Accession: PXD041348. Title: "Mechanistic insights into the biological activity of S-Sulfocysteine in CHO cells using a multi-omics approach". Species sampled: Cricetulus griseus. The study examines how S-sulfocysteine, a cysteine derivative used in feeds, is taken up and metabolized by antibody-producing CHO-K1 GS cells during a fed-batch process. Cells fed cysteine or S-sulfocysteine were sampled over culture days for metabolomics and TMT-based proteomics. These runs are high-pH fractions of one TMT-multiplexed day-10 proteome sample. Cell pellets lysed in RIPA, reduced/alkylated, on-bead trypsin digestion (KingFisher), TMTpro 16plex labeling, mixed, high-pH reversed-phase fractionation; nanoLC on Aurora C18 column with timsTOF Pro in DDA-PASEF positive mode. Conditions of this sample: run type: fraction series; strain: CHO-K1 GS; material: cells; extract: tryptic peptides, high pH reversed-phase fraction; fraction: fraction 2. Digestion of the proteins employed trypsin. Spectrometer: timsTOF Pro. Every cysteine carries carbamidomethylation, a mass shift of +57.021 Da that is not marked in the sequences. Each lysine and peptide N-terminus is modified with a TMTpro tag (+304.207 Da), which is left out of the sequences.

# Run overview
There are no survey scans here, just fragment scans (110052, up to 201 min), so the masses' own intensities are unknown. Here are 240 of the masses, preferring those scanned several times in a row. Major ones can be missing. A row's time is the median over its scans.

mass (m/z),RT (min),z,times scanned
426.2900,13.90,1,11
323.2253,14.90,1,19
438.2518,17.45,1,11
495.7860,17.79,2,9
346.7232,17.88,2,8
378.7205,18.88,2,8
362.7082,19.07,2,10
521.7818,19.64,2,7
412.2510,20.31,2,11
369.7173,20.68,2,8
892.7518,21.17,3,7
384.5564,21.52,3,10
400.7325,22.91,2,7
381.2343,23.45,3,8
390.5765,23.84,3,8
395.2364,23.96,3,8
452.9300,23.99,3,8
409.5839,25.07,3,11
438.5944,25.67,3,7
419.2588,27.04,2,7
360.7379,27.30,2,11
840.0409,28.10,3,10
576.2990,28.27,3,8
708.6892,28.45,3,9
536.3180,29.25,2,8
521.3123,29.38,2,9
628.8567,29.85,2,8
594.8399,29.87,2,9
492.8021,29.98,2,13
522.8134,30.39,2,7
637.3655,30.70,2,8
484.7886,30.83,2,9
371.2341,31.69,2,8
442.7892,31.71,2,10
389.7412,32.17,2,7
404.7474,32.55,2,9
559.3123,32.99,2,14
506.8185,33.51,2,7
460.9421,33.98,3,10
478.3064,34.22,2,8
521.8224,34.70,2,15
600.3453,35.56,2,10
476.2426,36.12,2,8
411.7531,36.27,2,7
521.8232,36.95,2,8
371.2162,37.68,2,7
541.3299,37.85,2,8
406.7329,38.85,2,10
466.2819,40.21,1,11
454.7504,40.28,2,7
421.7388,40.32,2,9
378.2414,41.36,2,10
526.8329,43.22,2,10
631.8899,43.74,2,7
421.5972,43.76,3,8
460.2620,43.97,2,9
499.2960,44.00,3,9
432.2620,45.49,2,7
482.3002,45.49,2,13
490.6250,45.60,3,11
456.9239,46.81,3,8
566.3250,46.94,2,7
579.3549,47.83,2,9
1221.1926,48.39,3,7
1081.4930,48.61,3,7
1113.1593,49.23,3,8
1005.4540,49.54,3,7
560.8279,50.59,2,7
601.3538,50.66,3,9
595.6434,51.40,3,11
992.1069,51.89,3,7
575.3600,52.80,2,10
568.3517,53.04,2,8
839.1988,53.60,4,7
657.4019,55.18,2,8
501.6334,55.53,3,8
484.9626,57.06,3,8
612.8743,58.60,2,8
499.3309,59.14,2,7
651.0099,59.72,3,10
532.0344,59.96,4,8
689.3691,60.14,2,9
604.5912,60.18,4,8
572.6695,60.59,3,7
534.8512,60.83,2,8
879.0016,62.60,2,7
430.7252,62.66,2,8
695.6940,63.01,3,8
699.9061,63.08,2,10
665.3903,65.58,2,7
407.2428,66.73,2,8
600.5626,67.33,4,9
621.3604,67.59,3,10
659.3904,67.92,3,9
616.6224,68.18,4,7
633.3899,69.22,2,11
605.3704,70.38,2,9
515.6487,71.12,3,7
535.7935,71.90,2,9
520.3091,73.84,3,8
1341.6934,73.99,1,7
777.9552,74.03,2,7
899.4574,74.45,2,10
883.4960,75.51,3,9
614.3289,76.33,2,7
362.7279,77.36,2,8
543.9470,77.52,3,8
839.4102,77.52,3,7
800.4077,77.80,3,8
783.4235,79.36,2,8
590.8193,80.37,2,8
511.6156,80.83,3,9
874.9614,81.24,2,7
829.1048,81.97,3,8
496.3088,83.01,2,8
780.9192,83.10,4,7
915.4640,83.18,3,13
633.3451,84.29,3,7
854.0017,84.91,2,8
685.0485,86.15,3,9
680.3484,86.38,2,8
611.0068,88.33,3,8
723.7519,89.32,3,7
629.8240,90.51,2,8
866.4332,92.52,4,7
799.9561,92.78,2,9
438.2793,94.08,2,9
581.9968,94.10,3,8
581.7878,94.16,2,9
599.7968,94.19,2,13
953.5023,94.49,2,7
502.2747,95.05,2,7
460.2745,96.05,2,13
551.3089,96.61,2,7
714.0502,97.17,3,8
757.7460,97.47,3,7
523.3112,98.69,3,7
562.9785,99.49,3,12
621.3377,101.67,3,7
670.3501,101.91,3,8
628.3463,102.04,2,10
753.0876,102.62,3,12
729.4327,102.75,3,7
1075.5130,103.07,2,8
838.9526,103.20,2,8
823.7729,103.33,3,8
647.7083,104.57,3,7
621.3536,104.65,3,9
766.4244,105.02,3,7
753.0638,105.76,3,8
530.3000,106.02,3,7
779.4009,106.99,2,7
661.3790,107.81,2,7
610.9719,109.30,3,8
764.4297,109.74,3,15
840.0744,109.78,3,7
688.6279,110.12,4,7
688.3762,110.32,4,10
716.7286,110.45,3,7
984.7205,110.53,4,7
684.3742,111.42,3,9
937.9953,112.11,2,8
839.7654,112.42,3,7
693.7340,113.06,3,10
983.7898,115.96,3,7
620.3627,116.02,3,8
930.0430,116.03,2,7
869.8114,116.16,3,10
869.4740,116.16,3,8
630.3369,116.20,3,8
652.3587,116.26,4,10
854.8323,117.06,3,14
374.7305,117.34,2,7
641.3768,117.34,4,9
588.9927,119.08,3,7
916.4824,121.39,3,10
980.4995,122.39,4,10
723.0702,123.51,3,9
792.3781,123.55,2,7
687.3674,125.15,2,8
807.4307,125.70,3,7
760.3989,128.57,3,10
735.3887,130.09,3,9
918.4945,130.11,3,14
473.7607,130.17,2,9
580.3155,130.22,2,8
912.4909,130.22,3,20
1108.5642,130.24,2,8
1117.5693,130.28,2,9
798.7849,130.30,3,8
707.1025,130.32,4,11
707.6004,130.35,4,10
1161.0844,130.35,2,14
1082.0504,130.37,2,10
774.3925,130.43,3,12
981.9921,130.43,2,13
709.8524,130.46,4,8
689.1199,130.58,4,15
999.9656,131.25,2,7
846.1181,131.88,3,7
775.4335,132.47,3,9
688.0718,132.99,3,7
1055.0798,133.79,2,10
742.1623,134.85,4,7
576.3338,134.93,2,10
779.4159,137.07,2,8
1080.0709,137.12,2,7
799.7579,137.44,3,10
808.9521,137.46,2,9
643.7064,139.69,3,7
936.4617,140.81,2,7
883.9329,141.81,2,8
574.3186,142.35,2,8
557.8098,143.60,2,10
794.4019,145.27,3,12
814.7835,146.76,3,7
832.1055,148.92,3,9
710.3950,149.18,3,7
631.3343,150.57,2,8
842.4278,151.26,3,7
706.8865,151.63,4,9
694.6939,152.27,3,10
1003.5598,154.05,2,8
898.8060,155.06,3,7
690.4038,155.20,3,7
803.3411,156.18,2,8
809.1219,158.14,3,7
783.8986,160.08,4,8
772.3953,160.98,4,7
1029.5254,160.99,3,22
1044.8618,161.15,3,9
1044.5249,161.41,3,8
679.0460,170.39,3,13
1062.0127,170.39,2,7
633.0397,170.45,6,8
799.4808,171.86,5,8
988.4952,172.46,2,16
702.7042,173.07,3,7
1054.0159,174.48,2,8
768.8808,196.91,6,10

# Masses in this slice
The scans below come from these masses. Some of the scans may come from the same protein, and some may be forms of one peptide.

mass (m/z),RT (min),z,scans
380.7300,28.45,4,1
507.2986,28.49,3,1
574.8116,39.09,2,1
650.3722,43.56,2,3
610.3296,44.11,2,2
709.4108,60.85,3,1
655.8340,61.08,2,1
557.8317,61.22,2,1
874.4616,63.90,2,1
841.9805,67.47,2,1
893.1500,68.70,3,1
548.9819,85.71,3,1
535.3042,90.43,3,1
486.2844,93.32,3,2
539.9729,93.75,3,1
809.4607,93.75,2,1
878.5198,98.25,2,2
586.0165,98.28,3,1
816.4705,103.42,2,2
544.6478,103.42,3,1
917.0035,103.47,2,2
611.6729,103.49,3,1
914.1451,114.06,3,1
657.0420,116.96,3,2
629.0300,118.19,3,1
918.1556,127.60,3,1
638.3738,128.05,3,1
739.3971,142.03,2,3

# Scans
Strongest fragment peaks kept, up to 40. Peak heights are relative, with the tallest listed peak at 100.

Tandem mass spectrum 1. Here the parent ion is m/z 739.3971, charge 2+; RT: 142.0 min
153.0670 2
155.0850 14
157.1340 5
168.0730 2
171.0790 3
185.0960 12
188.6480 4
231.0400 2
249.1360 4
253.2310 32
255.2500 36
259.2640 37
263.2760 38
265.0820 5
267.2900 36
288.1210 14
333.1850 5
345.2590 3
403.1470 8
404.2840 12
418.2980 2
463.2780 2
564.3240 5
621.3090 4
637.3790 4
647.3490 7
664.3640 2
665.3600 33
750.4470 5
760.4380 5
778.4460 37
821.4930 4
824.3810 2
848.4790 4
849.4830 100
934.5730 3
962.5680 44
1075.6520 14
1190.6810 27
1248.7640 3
Interpretation: VCTLAIIDPGD
Est. probability: 99%
Source protein: Large ribosomal subunit protein eL30 (Rpl30, A0A8C2MLW9)
Annotation: 288.1210: y3 | 403.1470: y4 | 404.2840: b1 | 647.3490: b3-H2O | 665.3600: b3 | 750.4470: a4 | 760.4380: b4-H2O | 778.4460: b4 | 821.4930: a5 | 849.4830: b5 | 934.5730: a6 | 962.5680: b6 | 1075.6520: b7 | 1190.6810: b8

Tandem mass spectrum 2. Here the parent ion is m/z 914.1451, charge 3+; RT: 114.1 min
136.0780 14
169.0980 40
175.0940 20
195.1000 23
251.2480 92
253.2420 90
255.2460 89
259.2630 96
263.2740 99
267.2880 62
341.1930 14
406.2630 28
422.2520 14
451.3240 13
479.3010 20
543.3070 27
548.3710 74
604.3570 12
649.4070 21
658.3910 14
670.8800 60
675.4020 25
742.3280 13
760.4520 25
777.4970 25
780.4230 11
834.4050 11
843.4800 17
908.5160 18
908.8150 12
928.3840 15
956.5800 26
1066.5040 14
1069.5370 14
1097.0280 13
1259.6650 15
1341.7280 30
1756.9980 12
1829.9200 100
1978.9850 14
Interpretation: TPTAPALEESDSTDIMQTPK
Est. probability: 90%
Source protein: Proliferation marker protein Ki-67 isoform X4 (Mki67, A0A9J7JL39)
Annotation: 406.2630: b1 | 451.3240: y1 | 548.3710: y2 | 604.3570: b3 | 675.4020: b4 | 760.4520: y4-NH3 | 843.4800: b6 | 908.5160: y5 | 956.5800: b7

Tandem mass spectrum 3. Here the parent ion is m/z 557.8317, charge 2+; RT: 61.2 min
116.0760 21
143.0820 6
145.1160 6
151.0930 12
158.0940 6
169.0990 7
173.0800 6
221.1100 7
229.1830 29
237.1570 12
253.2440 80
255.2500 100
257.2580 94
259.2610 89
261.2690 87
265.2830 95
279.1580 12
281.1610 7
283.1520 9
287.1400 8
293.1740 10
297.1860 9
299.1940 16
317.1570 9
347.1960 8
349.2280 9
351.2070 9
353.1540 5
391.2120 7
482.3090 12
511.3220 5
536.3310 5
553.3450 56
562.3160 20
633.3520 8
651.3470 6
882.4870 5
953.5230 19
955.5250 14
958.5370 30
Interpretation: AADAPLPR
Est. probability: 90%
Source protein: GDP-fucose protein O-fucosyltransferase (Fut11, G3GWP2)
Annotation: 158.0940: y1-NH3 | 482.3090: y4 | 553.3450: y5 | 562.3160: b3 | 633.3520: b4 | 651.3470: y6-NH3

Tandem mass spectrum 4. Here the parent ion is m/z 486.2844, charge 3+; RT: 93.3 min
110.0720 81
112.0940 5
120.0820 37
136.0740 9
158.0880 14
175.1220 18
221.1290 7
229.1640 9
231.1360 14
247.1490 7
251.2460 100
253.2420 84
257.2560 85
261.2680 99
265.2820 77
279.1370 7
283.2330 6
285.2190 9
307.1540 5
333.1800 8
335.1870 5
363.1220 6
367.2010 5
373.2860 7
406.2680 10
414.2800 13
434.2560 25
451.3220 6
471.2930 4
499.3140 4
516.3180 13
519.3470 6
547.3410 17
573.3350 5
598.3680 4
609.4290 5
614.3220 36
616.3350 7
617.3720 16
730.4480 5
Interpretation: HGDIITIIDR
Est. probability: 99%
Source protein: Proliferation marker protein Ki-67 isoform X4 (Mki67, A0A9J7JL39)
Annotation: 110.0720: Imm-H | 175.1220: y1 | 414.2800: a1 | 471.2930: a2 | 516.3180: y4 | 614.3220: b3 | 617.3720: y5 | 730.4480: y6

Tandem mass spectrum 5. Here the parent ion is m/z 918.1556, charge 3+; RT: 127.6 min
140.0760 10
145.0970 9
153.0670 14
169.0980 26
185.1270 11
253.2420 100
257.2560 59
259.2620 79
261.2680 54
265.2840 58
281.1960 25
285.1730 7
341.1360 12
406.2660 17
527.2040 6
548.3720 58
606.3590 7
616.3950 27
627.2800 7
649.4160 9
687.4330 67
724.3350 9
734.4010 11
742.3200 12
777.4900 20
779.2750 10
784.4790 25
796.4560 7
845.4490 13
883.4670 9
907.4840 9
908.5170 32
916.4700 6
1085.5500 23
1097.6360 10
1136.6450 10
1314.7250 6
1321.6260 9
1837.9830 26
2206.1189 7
Interpretation: TPIAPALEESDSTDIMQTPK
Est. probability: 99%
Source protein: a variant or close relative of Proliferation marker protein Ki-67 isoform X4 (Mki67, A0A9J7JL39)
Annotation: 406.2660: b1 | 548.3720: y2 | 616.3950: b3 | 649.4160: y3 | 687.4330: b4 | 777.4900: y4 | 784.4790: b5 | 908.5170: y5 | 1097.6360: b8 | 1136.6450: y7

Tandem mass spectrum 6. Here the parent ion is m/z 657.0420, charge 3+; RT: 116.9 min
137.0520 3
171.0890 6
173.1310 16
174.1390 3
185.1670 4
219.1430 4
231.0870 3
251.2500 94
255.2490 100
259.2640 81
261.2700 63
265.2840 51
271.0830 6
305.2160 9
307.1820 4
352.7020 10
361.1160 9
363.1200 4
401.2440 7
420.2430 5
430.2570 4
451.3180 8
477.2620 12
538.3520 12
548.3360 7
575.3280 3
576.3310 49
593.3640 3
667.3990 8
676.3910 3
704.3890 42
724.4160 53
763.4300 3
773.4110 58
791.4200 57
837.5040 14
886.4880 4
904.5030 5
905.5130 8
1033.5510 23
Interpretation: DGVQSLEVLGESK
Est. probability: 99%
Source protein: Proliferation marker protein Ki-67 isoform X4 (Mki67, A0A9J7JL39)
Annotation: 305.2160: tag ion | 420.2430: b1 | 451.3180: y1 | 477.2620: b2 | 538.3520: y2 | 548.3360: a3 | 576.3310: b3 | 667.3990: y3 | 676.3910: a4 | 704.3890: b4 | 724.4160: y4 | 763.4300: a5 | 773.4110: b5-H2O | 791.4200: b5 | 837.5040: y5 | 886.4880: b6-H2O | 904.5030: b6 | 1033.5510: b7

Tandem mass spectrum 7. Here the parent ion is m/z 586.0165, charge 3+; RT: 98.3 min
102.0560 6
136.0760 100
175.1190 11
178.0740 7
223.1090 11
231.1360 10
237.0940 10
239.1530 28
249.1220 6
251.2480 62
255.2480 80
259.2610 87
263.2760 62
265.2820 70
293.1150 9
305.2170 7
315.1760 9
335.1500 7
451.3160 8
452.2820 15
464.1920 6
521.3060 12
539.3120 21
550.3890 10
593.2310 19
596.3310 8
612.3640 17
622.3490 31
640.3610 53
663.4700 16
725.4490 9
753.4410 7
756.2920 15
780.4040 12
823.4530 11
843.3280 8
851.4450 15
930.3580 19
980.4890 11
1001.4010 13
Interpretation: TSETGAEILVK
Est. probability: 90%
Source protein: Proliferation marker protein Ki-67 isoform X4 (Mki67, A0A9J7JL39)
Annotation: 102.0560: Imm-E | 305.2170: tag ion | 451.3160: y1 | 550.3890: y2 | 622.3490: b3 | 663.4700: y3 | 780.4040: b5 | 823.4530: a6 | 851.4450: b6 | 980.4890: b7
Further peaks fit a co-eluting peptide: FSTIASSYEECR, 3+, precursor 585.29. Ions: 175.1190: y1 | 335.1500: y2 | 464.1920: y3 | 539.3120: b2 | 593.2310: y4 | 640.3610: b3 | 843.3280: y6 | 930.3580: y7 | 1001.4010: y8

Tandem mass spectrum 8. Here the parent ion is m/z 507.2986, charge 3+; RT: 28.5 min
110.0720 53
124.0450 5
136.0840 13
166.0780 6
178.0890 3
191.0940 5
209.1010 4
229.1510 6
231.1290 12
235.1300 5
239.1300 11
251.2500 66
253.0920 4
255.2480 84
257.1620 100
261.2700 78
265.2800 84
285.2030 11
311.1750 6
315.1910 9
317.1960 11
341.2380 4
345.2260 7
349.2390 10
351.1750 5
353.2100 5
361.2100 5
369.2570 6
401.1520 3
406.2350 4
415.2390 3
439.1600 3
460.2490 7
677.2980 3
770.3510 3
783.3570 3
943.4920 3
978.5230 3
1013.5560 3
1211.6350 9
Interpretation: KAHDDAVR
Est. probability: 90%
Source protein: Pescadillo homolog (Pes1, A0A9J7EZ23)
Annotation: 110.0720: Imm-H | 257.1620: y2-NH3 | 345.2260: y3 | 369.2570: b1(2+) | 439.1600: internal-AHDD | 460.2490: y4

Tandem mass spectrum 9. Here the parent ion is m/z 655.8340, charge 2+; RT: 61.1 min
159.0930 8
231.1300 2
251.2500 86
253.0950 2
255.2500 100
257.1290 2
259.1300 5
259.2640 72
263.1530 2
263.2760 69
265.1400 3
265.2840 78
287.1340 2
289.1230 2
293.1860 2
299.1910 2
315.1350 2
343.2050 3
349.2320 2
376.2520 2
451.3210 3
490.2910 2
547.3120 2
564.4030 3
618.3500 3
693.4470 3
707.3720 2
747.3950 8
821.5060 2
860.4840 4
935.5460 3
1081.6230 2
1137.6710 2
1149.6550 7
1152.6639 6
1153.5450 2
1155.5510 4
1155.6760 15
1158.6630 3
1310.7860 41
Interpretation: SEWNSVER
Est. probability: 60%
Source protein: Pescadillo homolog (Pes1, A0A9J7EZ23), if the peptide is right
Annotation: 159.0930: Imm-W | 287.1340: y2-NH3 | 707.3720: b3
Further peaks fit a co-eluting peptide: ANGAEIK, 2+, precursor 655.90. Ions: 451.3210: y1 | 490.2910: b2 | 547.3120: b3 | 564.4030: y2 | 618.3500: b4 | 693.4470: y3 | 747.3950: b5 | 821.5060: y5 | 860.4840: b6 | 935.5460: y6

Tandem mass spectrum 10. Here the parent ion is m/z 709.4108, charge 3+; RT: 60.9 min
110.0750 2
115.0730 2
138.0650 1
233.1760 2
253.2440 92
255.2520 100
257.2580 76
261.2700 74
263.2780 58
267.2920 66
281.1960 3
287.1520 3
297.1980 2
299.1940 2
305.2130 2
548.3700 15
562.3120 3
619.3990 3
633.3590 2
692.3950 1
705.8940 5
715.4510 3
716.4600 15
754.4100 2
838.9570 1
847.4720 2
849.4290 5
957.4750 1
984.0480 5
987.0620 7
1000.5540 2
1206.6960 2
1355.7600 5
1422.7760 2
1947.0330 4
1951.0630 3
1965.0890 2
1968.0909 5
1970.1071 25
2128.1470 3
Interpretation: QEATDEKPAPK
Est. probability: 90%
Source protein: Proliferation marker protein Ki-67 isoform X4 (Mki67, A0A9J7JL39)
Annotation: 305.2130: tag ion | 548.3700: y2 | 562.3120: b2 | 619.3990: y3 | 633.3590: b3 | 705.8940: b7(2+) | 716.4600: y4 | 754.4100: b8(2+) | 838.9570: y10-NH3(2+) | 847.4720: y10(2+) | 849.4290: b5

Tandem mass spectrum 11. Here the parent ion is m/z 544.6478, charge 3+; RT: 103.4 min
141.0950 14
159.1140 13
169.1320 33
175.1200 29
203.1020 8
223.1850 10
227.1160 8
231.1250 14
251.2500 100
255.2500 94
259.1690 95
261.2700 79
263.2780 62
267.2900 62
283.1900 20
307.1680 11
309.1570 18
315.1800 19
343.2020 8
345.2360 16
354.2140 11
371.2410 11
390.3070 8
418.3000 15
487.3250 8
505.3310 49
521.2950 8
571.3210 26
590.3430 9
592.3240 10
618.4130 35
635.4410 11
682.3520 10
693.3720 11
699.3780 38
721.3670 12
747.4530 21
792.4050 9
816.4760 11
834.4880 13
Interpretation: LSLESVQAEPVR
Est. probability: 99%
Source protein: Proliferation marker protein Ki-67 isoform X4 (Mki67, A0A9J7JL39)
Annotation: 175.1200: y1 | 354.2140: y3-NH3 | 371.2410: y3 | 390.3070: a1 | 418.3000: b1 | 487.3250: b2-H2O | 505.3310: b2 | 571.3210: y5 | 618.4130: b3 | 682.3520: y6-NH3 | 699.3780: y6 | 747.4530: b4 | 816.4760: b5-H2O | 834.4880: b5

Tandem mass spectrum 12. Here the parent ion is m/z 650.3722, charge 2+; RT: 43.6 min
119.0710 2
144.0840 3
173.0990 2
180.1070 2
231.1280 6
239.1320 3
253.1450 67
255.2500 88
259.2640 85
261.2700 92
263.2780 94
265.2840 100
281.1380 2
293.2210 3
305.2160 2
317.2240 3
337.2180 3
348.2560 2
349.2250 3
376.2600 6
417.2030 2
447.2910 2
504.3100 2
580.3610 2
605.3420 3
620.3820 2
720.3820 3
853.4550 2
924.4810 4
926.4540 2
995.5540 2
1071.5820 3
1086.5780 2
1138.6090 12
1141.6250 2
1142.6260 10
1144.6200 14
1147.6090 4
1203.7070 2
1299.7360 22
Interpretation: AAGTDEK
Est. probability: 90%
Source protein: Metal cation symporter ZIP14 (Slc39a14, A0A8C2MQ63)
Annotation: 305.2160: tag ion | 348.2560: a1 | 447.2910: b2 | 504.3100: b3 | 580.3610: y2 | 720.3820: b5 | 853.4550: y5 | 924.4810: y6 | 1299.7360: parent

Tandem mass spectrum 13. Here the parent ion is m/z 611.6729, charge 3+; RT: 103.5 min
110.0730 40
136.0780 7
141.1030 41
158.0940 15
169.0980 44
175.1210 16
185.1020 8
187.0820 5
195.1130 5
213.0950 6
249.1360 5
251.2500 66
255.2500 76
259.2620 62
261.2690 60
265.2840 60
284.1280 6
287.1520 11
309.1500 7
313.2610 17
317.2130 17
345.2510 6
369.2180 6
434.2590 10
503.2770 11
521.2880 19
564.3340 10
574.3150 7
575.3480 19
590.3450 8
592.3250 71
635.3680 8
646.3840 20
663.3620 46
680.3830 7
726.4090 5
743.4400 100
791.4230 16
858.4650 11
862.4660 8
Interpretation: ESAAQALDPAISVTR
Est. probability: 99%
Source protein: Proliferation marker protein Ki-67 isoform X4 (Mki67, A0A9J7JL39)
Annotation: 158.0940: y1-NH3 | 175.1210: y1 | 434.2590: b1 | 503.2770: b2-H2O | 521.2880: b2 | 564.3340: a3 | 574.3150: b3-H2O | 575.3480: y5 | 592.3250: b3 | 635.3680: a4 | 646.3840: y6 | 663.3620: b4 | 726.4090: y7-NH3 | 743.4400: y7 | 791.4230: b5 | 858.4650: y8 | 862.4660: b6

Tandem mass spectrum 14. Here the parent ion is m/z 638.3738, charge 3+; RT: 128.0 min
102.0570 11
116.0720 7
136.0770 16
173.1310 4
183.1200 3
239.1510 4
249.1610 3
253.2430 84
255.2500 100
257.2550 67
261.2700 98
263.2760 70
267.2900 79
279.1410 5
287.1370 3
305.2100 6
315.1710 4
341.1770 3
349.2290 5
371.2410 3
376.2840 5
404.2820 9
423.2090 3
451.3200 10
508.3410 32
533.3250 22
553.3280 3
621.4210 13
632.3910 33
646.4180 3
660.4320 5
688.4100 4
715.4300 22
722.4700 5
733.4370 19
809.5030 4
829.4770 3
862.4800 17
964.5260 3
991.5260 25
Interpretation: VEVTEELSTLGK
Est. probability: 99%
Source protein: Proliferation marker protein Ki-67 isoform X4 (Mki67, A0A9J7JL39)
Annotation: 376.2840: a1 | 404.2820: b1 | 451.3200: y1 | 508.3410: y2 | 533.3250: b2 | 621.4210: y3 | 632.3910: b3 | 715.4300: b4-H2O | 722.4700: y4 | 733.4370: b4 | 809.5030: y5 | 862.4800: b5 | 991.5260: b6

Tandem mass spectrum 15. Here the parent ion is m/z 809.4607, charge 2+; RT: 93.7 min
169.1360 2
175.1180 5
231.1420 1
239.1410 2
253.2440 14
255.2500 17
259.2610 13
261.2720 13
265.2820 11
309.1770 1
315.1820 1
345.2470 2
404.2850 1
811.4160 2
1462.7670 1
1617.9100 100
Interpretation: VSLESVQAEPVR
Est. probability: 60%
Source protein: Proliferation marker protein Ki-67 isoform X4 (Mki67, A0A9J7JL39), if the peptide is right
Annotation: 175.1180: y1 | 404.2850: b1 | 1617.9100: parent

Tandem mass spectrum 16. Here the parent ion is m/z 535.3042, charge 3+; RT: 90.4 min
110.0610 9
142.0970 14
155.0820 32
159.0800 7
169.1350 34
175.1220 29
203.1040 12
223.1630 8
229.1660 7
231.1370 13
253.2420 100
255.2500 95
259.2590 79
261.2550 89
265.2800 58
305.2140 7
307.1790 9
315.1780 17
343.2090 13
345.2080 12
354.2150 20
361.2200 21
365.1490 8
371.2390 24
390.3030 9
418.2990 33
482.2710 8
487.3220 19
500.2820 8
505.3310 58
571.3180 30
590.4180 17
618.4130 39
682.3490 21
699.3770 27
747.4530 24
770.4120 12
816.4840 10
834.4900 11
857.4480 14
Interpretation: LSLESAQAEPVR
Est. probability: 99%
Source protein: Proliferation marker protein Ki-67 isoform X4 (Mki67, A0A9J7JL39)
Annotation: 175.1220: y1 | 305.2140: tag ion | 354.2150: y3-NH3 | 371.2390: y3 | 390.3030: a1 | 418.2990: b1 | 482.2710: y4-H2O | 487.3220: b2-H2O | 500.2820: y4 | 505.3310: b2 | 571.3180: y5 | 590.4180: a3 | 618.4130: b3 | 682.3490: y6-NH3 | 699.3770: y6 | 747.4530: b4 | 770.4120: y7 | 816.4840: b5-H2O | 834.4900: b5 | 857.4480: y8

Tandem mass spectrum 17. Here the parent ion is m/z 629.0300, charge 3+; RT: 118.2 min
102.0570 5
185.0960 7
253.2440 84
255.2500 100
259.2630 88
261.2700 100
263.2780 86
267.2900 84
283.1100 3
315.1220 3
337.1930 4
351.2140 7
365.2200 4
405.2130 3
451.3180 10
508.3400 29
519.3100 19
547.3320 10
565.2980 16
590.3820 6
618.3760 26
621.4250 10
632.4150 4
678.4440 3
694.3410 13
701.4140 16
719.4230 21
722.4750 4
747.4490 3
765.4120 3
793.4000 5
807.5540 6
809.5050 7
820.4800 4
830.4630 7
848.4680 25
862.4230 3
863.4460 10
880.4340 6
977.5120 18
Interpretation: VDVTEEVSTLGK
Est. probability: 99%
Source protein: Proliferation marker protein Ki-67 isoform X4 (Mki67, A0A9J7JL39)
Annotation: 451.3180: y1 | 508.3400: y2 | 519.3100: b2 | 590.3820: a3 | 618.3760: b3 | 621.4250: y3 | 701.4140: b4-H2O | 719.4230: b4 | 722.4750: y4 | 809.5050: y5 | 830.4630: b5-H2O | 848.4680: b5 | 977.5120: b6

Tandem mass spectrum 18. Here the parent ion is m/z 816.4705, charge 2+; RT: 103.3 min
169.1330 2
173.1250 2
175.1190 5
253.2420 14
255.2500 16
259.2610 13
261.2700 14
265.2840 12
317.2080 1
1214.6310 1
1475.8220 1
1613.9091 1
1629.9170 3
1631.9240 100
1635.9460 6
Interpretation: LSLESVQAEPVR
Est. probability: 60%
Source protein: Proliferation marker protein Ki-67 isoform X4 (Mki67, A0A9J7JL39), if the peptide is right
Annotation: 175.1190: y1 | 1214.6310: y11 | 1631.9240: parent

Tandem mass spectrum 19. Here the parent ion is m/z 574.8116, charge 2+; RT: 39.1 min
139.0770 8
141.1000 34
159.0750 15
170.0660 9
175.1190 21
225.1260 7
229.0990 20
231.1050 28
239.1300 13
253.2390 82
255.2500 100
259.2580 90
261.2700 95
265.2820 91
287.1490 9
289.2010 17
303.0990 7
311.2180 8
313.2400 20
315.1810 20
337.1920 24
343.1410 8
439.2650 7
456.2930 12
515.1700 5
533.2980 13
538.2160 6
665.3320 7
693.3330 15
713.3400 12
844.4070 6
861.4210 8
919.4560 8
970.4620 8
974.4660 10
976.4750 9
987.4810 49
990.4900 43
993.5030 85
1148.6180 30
Interpretation: NNCPALR
Est. probability: 50%
Source protein: Large ribosomal subunit protein eL30 (Rpl30, A0A8C2MLW9), if the peptide is right
Annotation: 175.1190: y1 | 439.2650: y4-NH3 | 456.2930: y4 | 533.2980: b2 | 665.3320: a3 | 693.3330: b3 | 713.3400: y6-NH3 | 861.4210: b5 | 1148.6180: parent

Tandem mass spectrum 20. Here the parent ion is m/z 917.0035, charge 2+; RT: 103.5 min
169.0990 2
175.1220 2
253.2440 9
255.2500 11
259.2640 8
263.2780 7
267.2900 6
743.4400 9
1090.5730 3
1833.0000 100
Interpretation: ESAAQALDPAISVTR
Est. probability: 60%
Source protein: Proliferation marker protein Ki-67 isoform X4 (Mki67, A0A9J7JL39), if the peptide is right
Annotation: 175.1220: y1 | 743.4400: y7 | 1090.5730: b8 | 1833.0000: parent

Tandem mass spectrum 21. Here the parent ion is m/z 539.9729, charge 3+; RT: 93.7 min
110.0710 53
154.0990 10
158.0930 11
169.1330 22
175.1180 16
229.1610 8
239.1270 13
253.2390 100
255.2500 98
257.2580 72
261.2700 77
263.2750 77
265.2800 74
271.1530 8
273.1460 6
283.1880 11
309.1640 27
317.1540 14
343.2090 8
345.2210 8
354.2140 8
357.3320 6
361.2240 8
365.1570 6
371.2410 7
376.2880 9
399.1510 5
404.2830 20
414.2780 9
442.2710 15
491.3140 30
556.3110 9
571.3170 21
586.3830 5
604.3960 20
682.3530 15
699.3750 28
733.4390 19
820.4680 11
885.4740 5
Interpretation: VSLESVQAEPVR
Est. probability: 99%
Source protein: Proliferation marker protein Ki-67 isoform X4 (Mki67, A0A9J7JL39)
Annotation: 158.0930: y1-NH3 | 175.1180: y1 | 354.2140: y3-NH3 | 371.2410: y3 | 376.2880: a1 | 404.2830: b1 | 491.3140: b2 | 571.3170: y5 | 586.3830: b3-H2O | 604.3960: b3 | 682.3530: y6-NH3 | 699.3750: y6 | 733.4390: b4 | 820.4680: b5 | 885.4740: y8

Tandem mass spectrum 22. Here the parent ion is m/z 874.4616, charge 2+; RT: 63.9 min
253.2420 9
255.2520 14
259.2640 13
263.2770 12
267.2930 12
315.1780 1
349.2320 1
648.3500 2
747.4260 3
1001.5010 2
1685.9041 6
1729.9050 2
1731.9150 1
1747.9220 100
Interpretation: ANSAVPSASGAAEGVR
Est. probability: 60%
Source protein: pantothenate kinase (Pank2, A0A8C2QM41), if the peptide is right
Annotation: 747.4260: b5 | 1001.5010: y11 | 1747.9220: parent

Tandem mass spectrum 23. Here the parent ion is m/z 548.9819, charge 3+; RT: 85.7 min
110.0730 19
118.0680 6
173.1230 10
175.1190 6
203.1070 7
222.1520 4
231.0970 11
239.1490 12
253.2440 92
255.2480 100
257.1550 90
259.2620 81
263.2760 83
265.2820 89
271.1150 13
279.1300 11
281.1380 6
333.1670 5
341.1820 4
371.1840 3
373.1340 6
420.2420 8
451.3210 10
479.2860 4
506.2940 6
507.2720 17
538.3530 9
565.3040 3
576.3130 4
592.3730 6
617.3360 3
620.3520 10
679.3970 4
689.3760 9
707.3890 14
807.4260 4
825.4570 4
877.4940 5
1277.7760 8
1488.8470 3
Interpretation: DSLSIGETSK
Est. probability: 90%
Source protein: Proliferation marker protein Ki-67 isoform X4 (Mki67, A0A9J7JL39)
Annotation: 420.2420: b1 | 451.3210: y1 | 479.2860: a2 | 507.2720: b2 | 538.3530: y2 | 620.3520: b3 | 679.3970: a4 | 689.3760: b4-H2O | 707.3890: b4 | 825.4570: y5 | 877.4940: b6

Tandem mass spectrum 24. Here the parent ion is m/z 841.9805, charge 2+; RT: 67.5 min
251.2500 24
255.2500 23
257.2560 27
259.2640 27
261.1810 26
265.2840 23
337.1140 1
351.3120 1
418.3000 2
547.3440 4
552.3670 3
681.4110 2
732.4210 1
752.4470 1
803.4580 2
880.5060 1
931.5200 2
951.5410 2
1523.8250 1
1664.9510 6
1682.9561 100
Interpretation: LEGQAQAETK
Est. probability: 90%
Source protein: Pescadillo homolog (Pes1, A0A9J7EZ23)
Annotation: 418.3000: b1 | 547.3440: b2 | 552.3670: y2 | 681.4110: y3 | 732.4210: b4 | 752.4470: y4 | 803.4580: b5 | 880.5060: y5 | 931.5200: b6 | 951.5410: y6 | 1682.9561: parent

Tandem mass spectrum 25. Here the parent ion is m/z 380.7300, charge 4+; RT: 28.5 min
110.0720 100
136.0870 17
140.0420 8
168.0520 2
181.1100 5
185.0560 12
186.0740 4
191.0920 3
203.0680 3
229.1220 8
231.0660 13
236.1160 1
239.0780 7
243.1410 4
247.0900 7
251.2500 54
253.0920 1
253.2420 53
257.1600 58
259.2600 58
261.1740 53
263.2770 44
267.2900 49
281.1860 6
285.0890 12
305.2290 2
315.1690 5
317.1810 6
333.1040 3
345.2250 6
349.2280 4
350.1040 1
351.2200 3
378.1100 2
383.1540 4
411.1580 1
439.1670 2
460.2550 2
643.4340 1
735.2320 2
Interpretation: KAHDDAVR
Est. probability: 80%
Source protein: Pescadillo homolog (Pes1, A0A9J7EZ23), if the peptide is right
Annotation: 110.0720: Imm-H | 257.1600: y2-NH3 | 345.2250: y3 | 460.2550: y4

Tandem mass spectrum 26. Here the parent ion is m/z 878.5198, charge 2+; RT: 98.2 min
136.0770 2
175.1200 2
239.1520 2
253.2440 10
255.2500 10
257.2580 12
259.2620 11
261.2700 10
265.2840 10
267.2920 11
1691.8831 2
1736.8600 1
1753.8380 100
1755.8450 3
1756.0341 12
Interpretation: TSETGAEILVK
Est. probability: 60%
Source protein: Proliferation marker protein Ki-67 isoform X4 (Mki67, A0A9J7JL39), if the peptide is right
Annotation: 1756.0341: parent

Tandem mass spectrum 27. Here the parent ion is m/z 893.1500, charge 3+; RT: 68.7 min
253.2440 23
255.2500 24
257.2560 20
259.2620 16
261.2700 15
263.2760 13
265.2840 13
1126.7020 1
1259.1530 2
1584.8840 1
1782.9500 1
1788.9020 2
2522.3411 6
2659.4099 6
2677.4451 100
Interpretation: TSQETELQNTDDGAKK
Est. probability: 60%
Source protein: Proliferation marker protein Ki-67 isoform X4 (Mki67, A0A9J7JL39), if the peptide is right
Annotation: 1126.7020: y5 | 1584.8840: y9 | 2677.4451: parent

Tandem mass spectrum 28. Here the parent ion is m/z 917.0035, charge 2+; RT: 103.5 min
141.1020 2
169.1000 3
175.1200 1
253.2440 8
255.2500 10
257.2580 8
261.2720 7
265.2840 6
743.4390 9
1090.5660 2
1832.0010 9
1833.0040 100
Interpretation: ESAAQALDPAISVTR
Est. probability: 60%
Source protein: Proliferation marker protein Ki-67 isoform X4 (Mki67, A0A9J7JL39), if the peptide is right
Annotation: 175.1200: y1 | 743.4390: y7 | 1090.5660: b8 | 1833.0040: parent

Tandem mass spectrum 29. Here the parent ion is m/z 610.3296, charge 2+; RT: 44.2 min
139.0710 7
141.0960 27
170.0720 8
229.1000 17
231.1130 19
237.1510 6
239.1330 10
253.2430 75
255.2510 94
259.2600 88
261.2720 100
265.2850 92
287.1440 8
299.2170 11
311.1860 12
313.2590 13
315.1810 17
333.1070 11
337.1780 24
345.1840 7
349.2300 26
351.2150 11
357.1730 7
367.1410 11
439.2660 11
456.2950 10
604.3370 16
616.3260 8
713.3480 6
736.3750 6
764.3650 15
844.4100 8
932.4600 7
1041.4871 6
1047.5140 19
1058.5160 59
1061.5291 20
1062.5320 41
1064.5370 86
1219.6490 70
Interpretation: ANNCPALR
Est. probability: 70%
Source protein: Large ribosomal subunit protein eL30 (Rpl30, A0A8C2MLW9), if the peptide is right
Annotation: 357.1730: y6-NH3(2+) | 439.2660: y4-NH3 | 456.2950: y4 | 604.3370: b3 | 616.3260: y5 | 713.3480: y6-NH3 | 736.3750: a4 | 764.3650: b4 | 844.4100: y7 | 932.4600: b6 | 1219.6490: parent

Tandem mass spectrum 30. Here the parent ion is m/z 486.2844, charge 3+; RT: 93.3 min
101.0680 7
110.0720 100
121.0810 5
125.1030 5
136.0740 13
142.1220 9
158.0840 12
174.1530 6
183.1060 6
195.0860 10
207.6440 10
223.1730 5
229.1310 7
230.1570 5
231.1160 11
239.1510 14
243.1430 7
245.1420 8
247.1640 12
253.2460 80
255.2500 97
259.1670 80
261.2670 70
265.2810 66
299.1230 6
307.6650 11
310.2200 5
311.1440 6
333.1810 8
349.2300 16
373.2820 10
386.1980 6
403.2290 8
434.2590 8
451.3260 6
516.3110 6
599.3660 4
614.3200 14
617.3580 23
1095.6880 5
The same precursor as scan 4 and at about the same time. Shared peaks include that scan's b3, y4 and y5.
Interpretation: HGDIITIIDR
Est. probability: 90%
Source protein: Proliferation marker protein Ki-67 isoform X4 (Mki67, A0A9J7JL39)
Annotation: 110.0720: Imm-H | 307.6650: b3(2+) | 386.1980: y3-NH3 | 403.2290: y3 | 516.3110: y4 | 614.3200: b3 | 617.3580: y5

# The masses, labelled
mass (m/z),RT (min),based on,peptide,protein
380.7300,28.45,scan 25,KAHDDAVR (uncertain),"Pes1, if the peptide is right"
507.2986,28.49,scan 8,KAHDDAVR,Pes1
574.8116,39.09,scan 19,NNCPALR (uncertain),"Rpl30, if the peptide is right"
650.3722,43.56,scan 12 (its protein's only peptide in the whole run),AAGTDEK,Slc39a14 (rests on one peptide)
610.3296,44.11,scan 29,ANNCPALR (uncertain),"Rpl30, if the peptide is right"
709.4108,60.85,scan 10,QEATDEKPAPK,Mki67
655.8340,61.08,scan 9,SEWNSVER (uncertain),"Pes1, if the peptide is right"
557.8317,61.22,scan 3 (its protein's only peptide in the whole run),AADAPLPR,Fut11 (rests on one peptide)
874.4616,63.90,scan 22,ANSAVPSASGAAEGVR (uncertain),"Pank2, if the peptide is right"
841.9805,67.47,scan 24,LEGQAQAETK,Pes1
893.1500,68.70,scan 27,TSQETELQNTDDGAKK (uncertain),"Mki67, if the peptide is right"
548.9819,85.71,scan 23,DSLSIGETSK,Mki67
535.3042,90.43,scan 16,LSLESAQAEPVR,Mki67
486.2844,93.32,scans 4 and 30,HGDIITIIDR,Mki67
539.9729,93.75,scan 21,VSLESVQAEPVR,Mki67
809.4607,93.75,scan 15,VSLESVQAEPVR (uncertain),"Mki67, if the peptide is right"
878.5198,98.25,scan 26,TSETGAEILVK (uncertain),"Mki67, if the peptide is right"
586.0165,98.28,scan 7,TSETGAEILVK,Mki67
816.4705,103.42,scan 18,LSLESVQAEPVR (uncertain),"Mki67, if the peptide is right"
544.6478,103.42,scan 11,LSLESVQAEPVR,Mki67
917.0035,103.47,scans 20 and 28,ESAAQALDPAISVTR (uncertain),"Mki67, if the peptide is right"
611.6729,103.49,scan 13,ESAAQALDPAISVTR,Mki67
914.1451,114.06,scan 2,TPTAPALEESDSTDIMQTPK,Mki67
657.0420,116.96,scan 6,DGVQSLEVLGESK,Mki67
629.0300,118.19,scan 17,VDVTEEVSTLGK,Mki67
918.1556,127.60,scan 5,TPIAPALEESDSTDIMQTPK,a variant or close relative of Mki67
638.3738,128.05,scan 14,VEVTEELSTLGK,Mki67
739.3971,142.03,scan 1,VCTLAIIDPGD,Rpl30

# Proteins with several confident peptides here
- Scans 2, 4, 5, 6, 7, 10, 11, 13, 14, 16, 17, 21, 23 and 30: 13 peptides of Proliferation marker protein Ki-67 isoform X4 (Mki67, A0A9J7JL39) or of its close relatives. Scans 15, 18, 20, 26, 27 and 28 may belong here too.
- Scans 8 and 24: 2 peptides of Pescadillo homolog (Pes1, A0A9J7EZ23). These scans cover residues 250-259 and 571-578 of its 589 residues. Scans 9 and 25 may belong here too.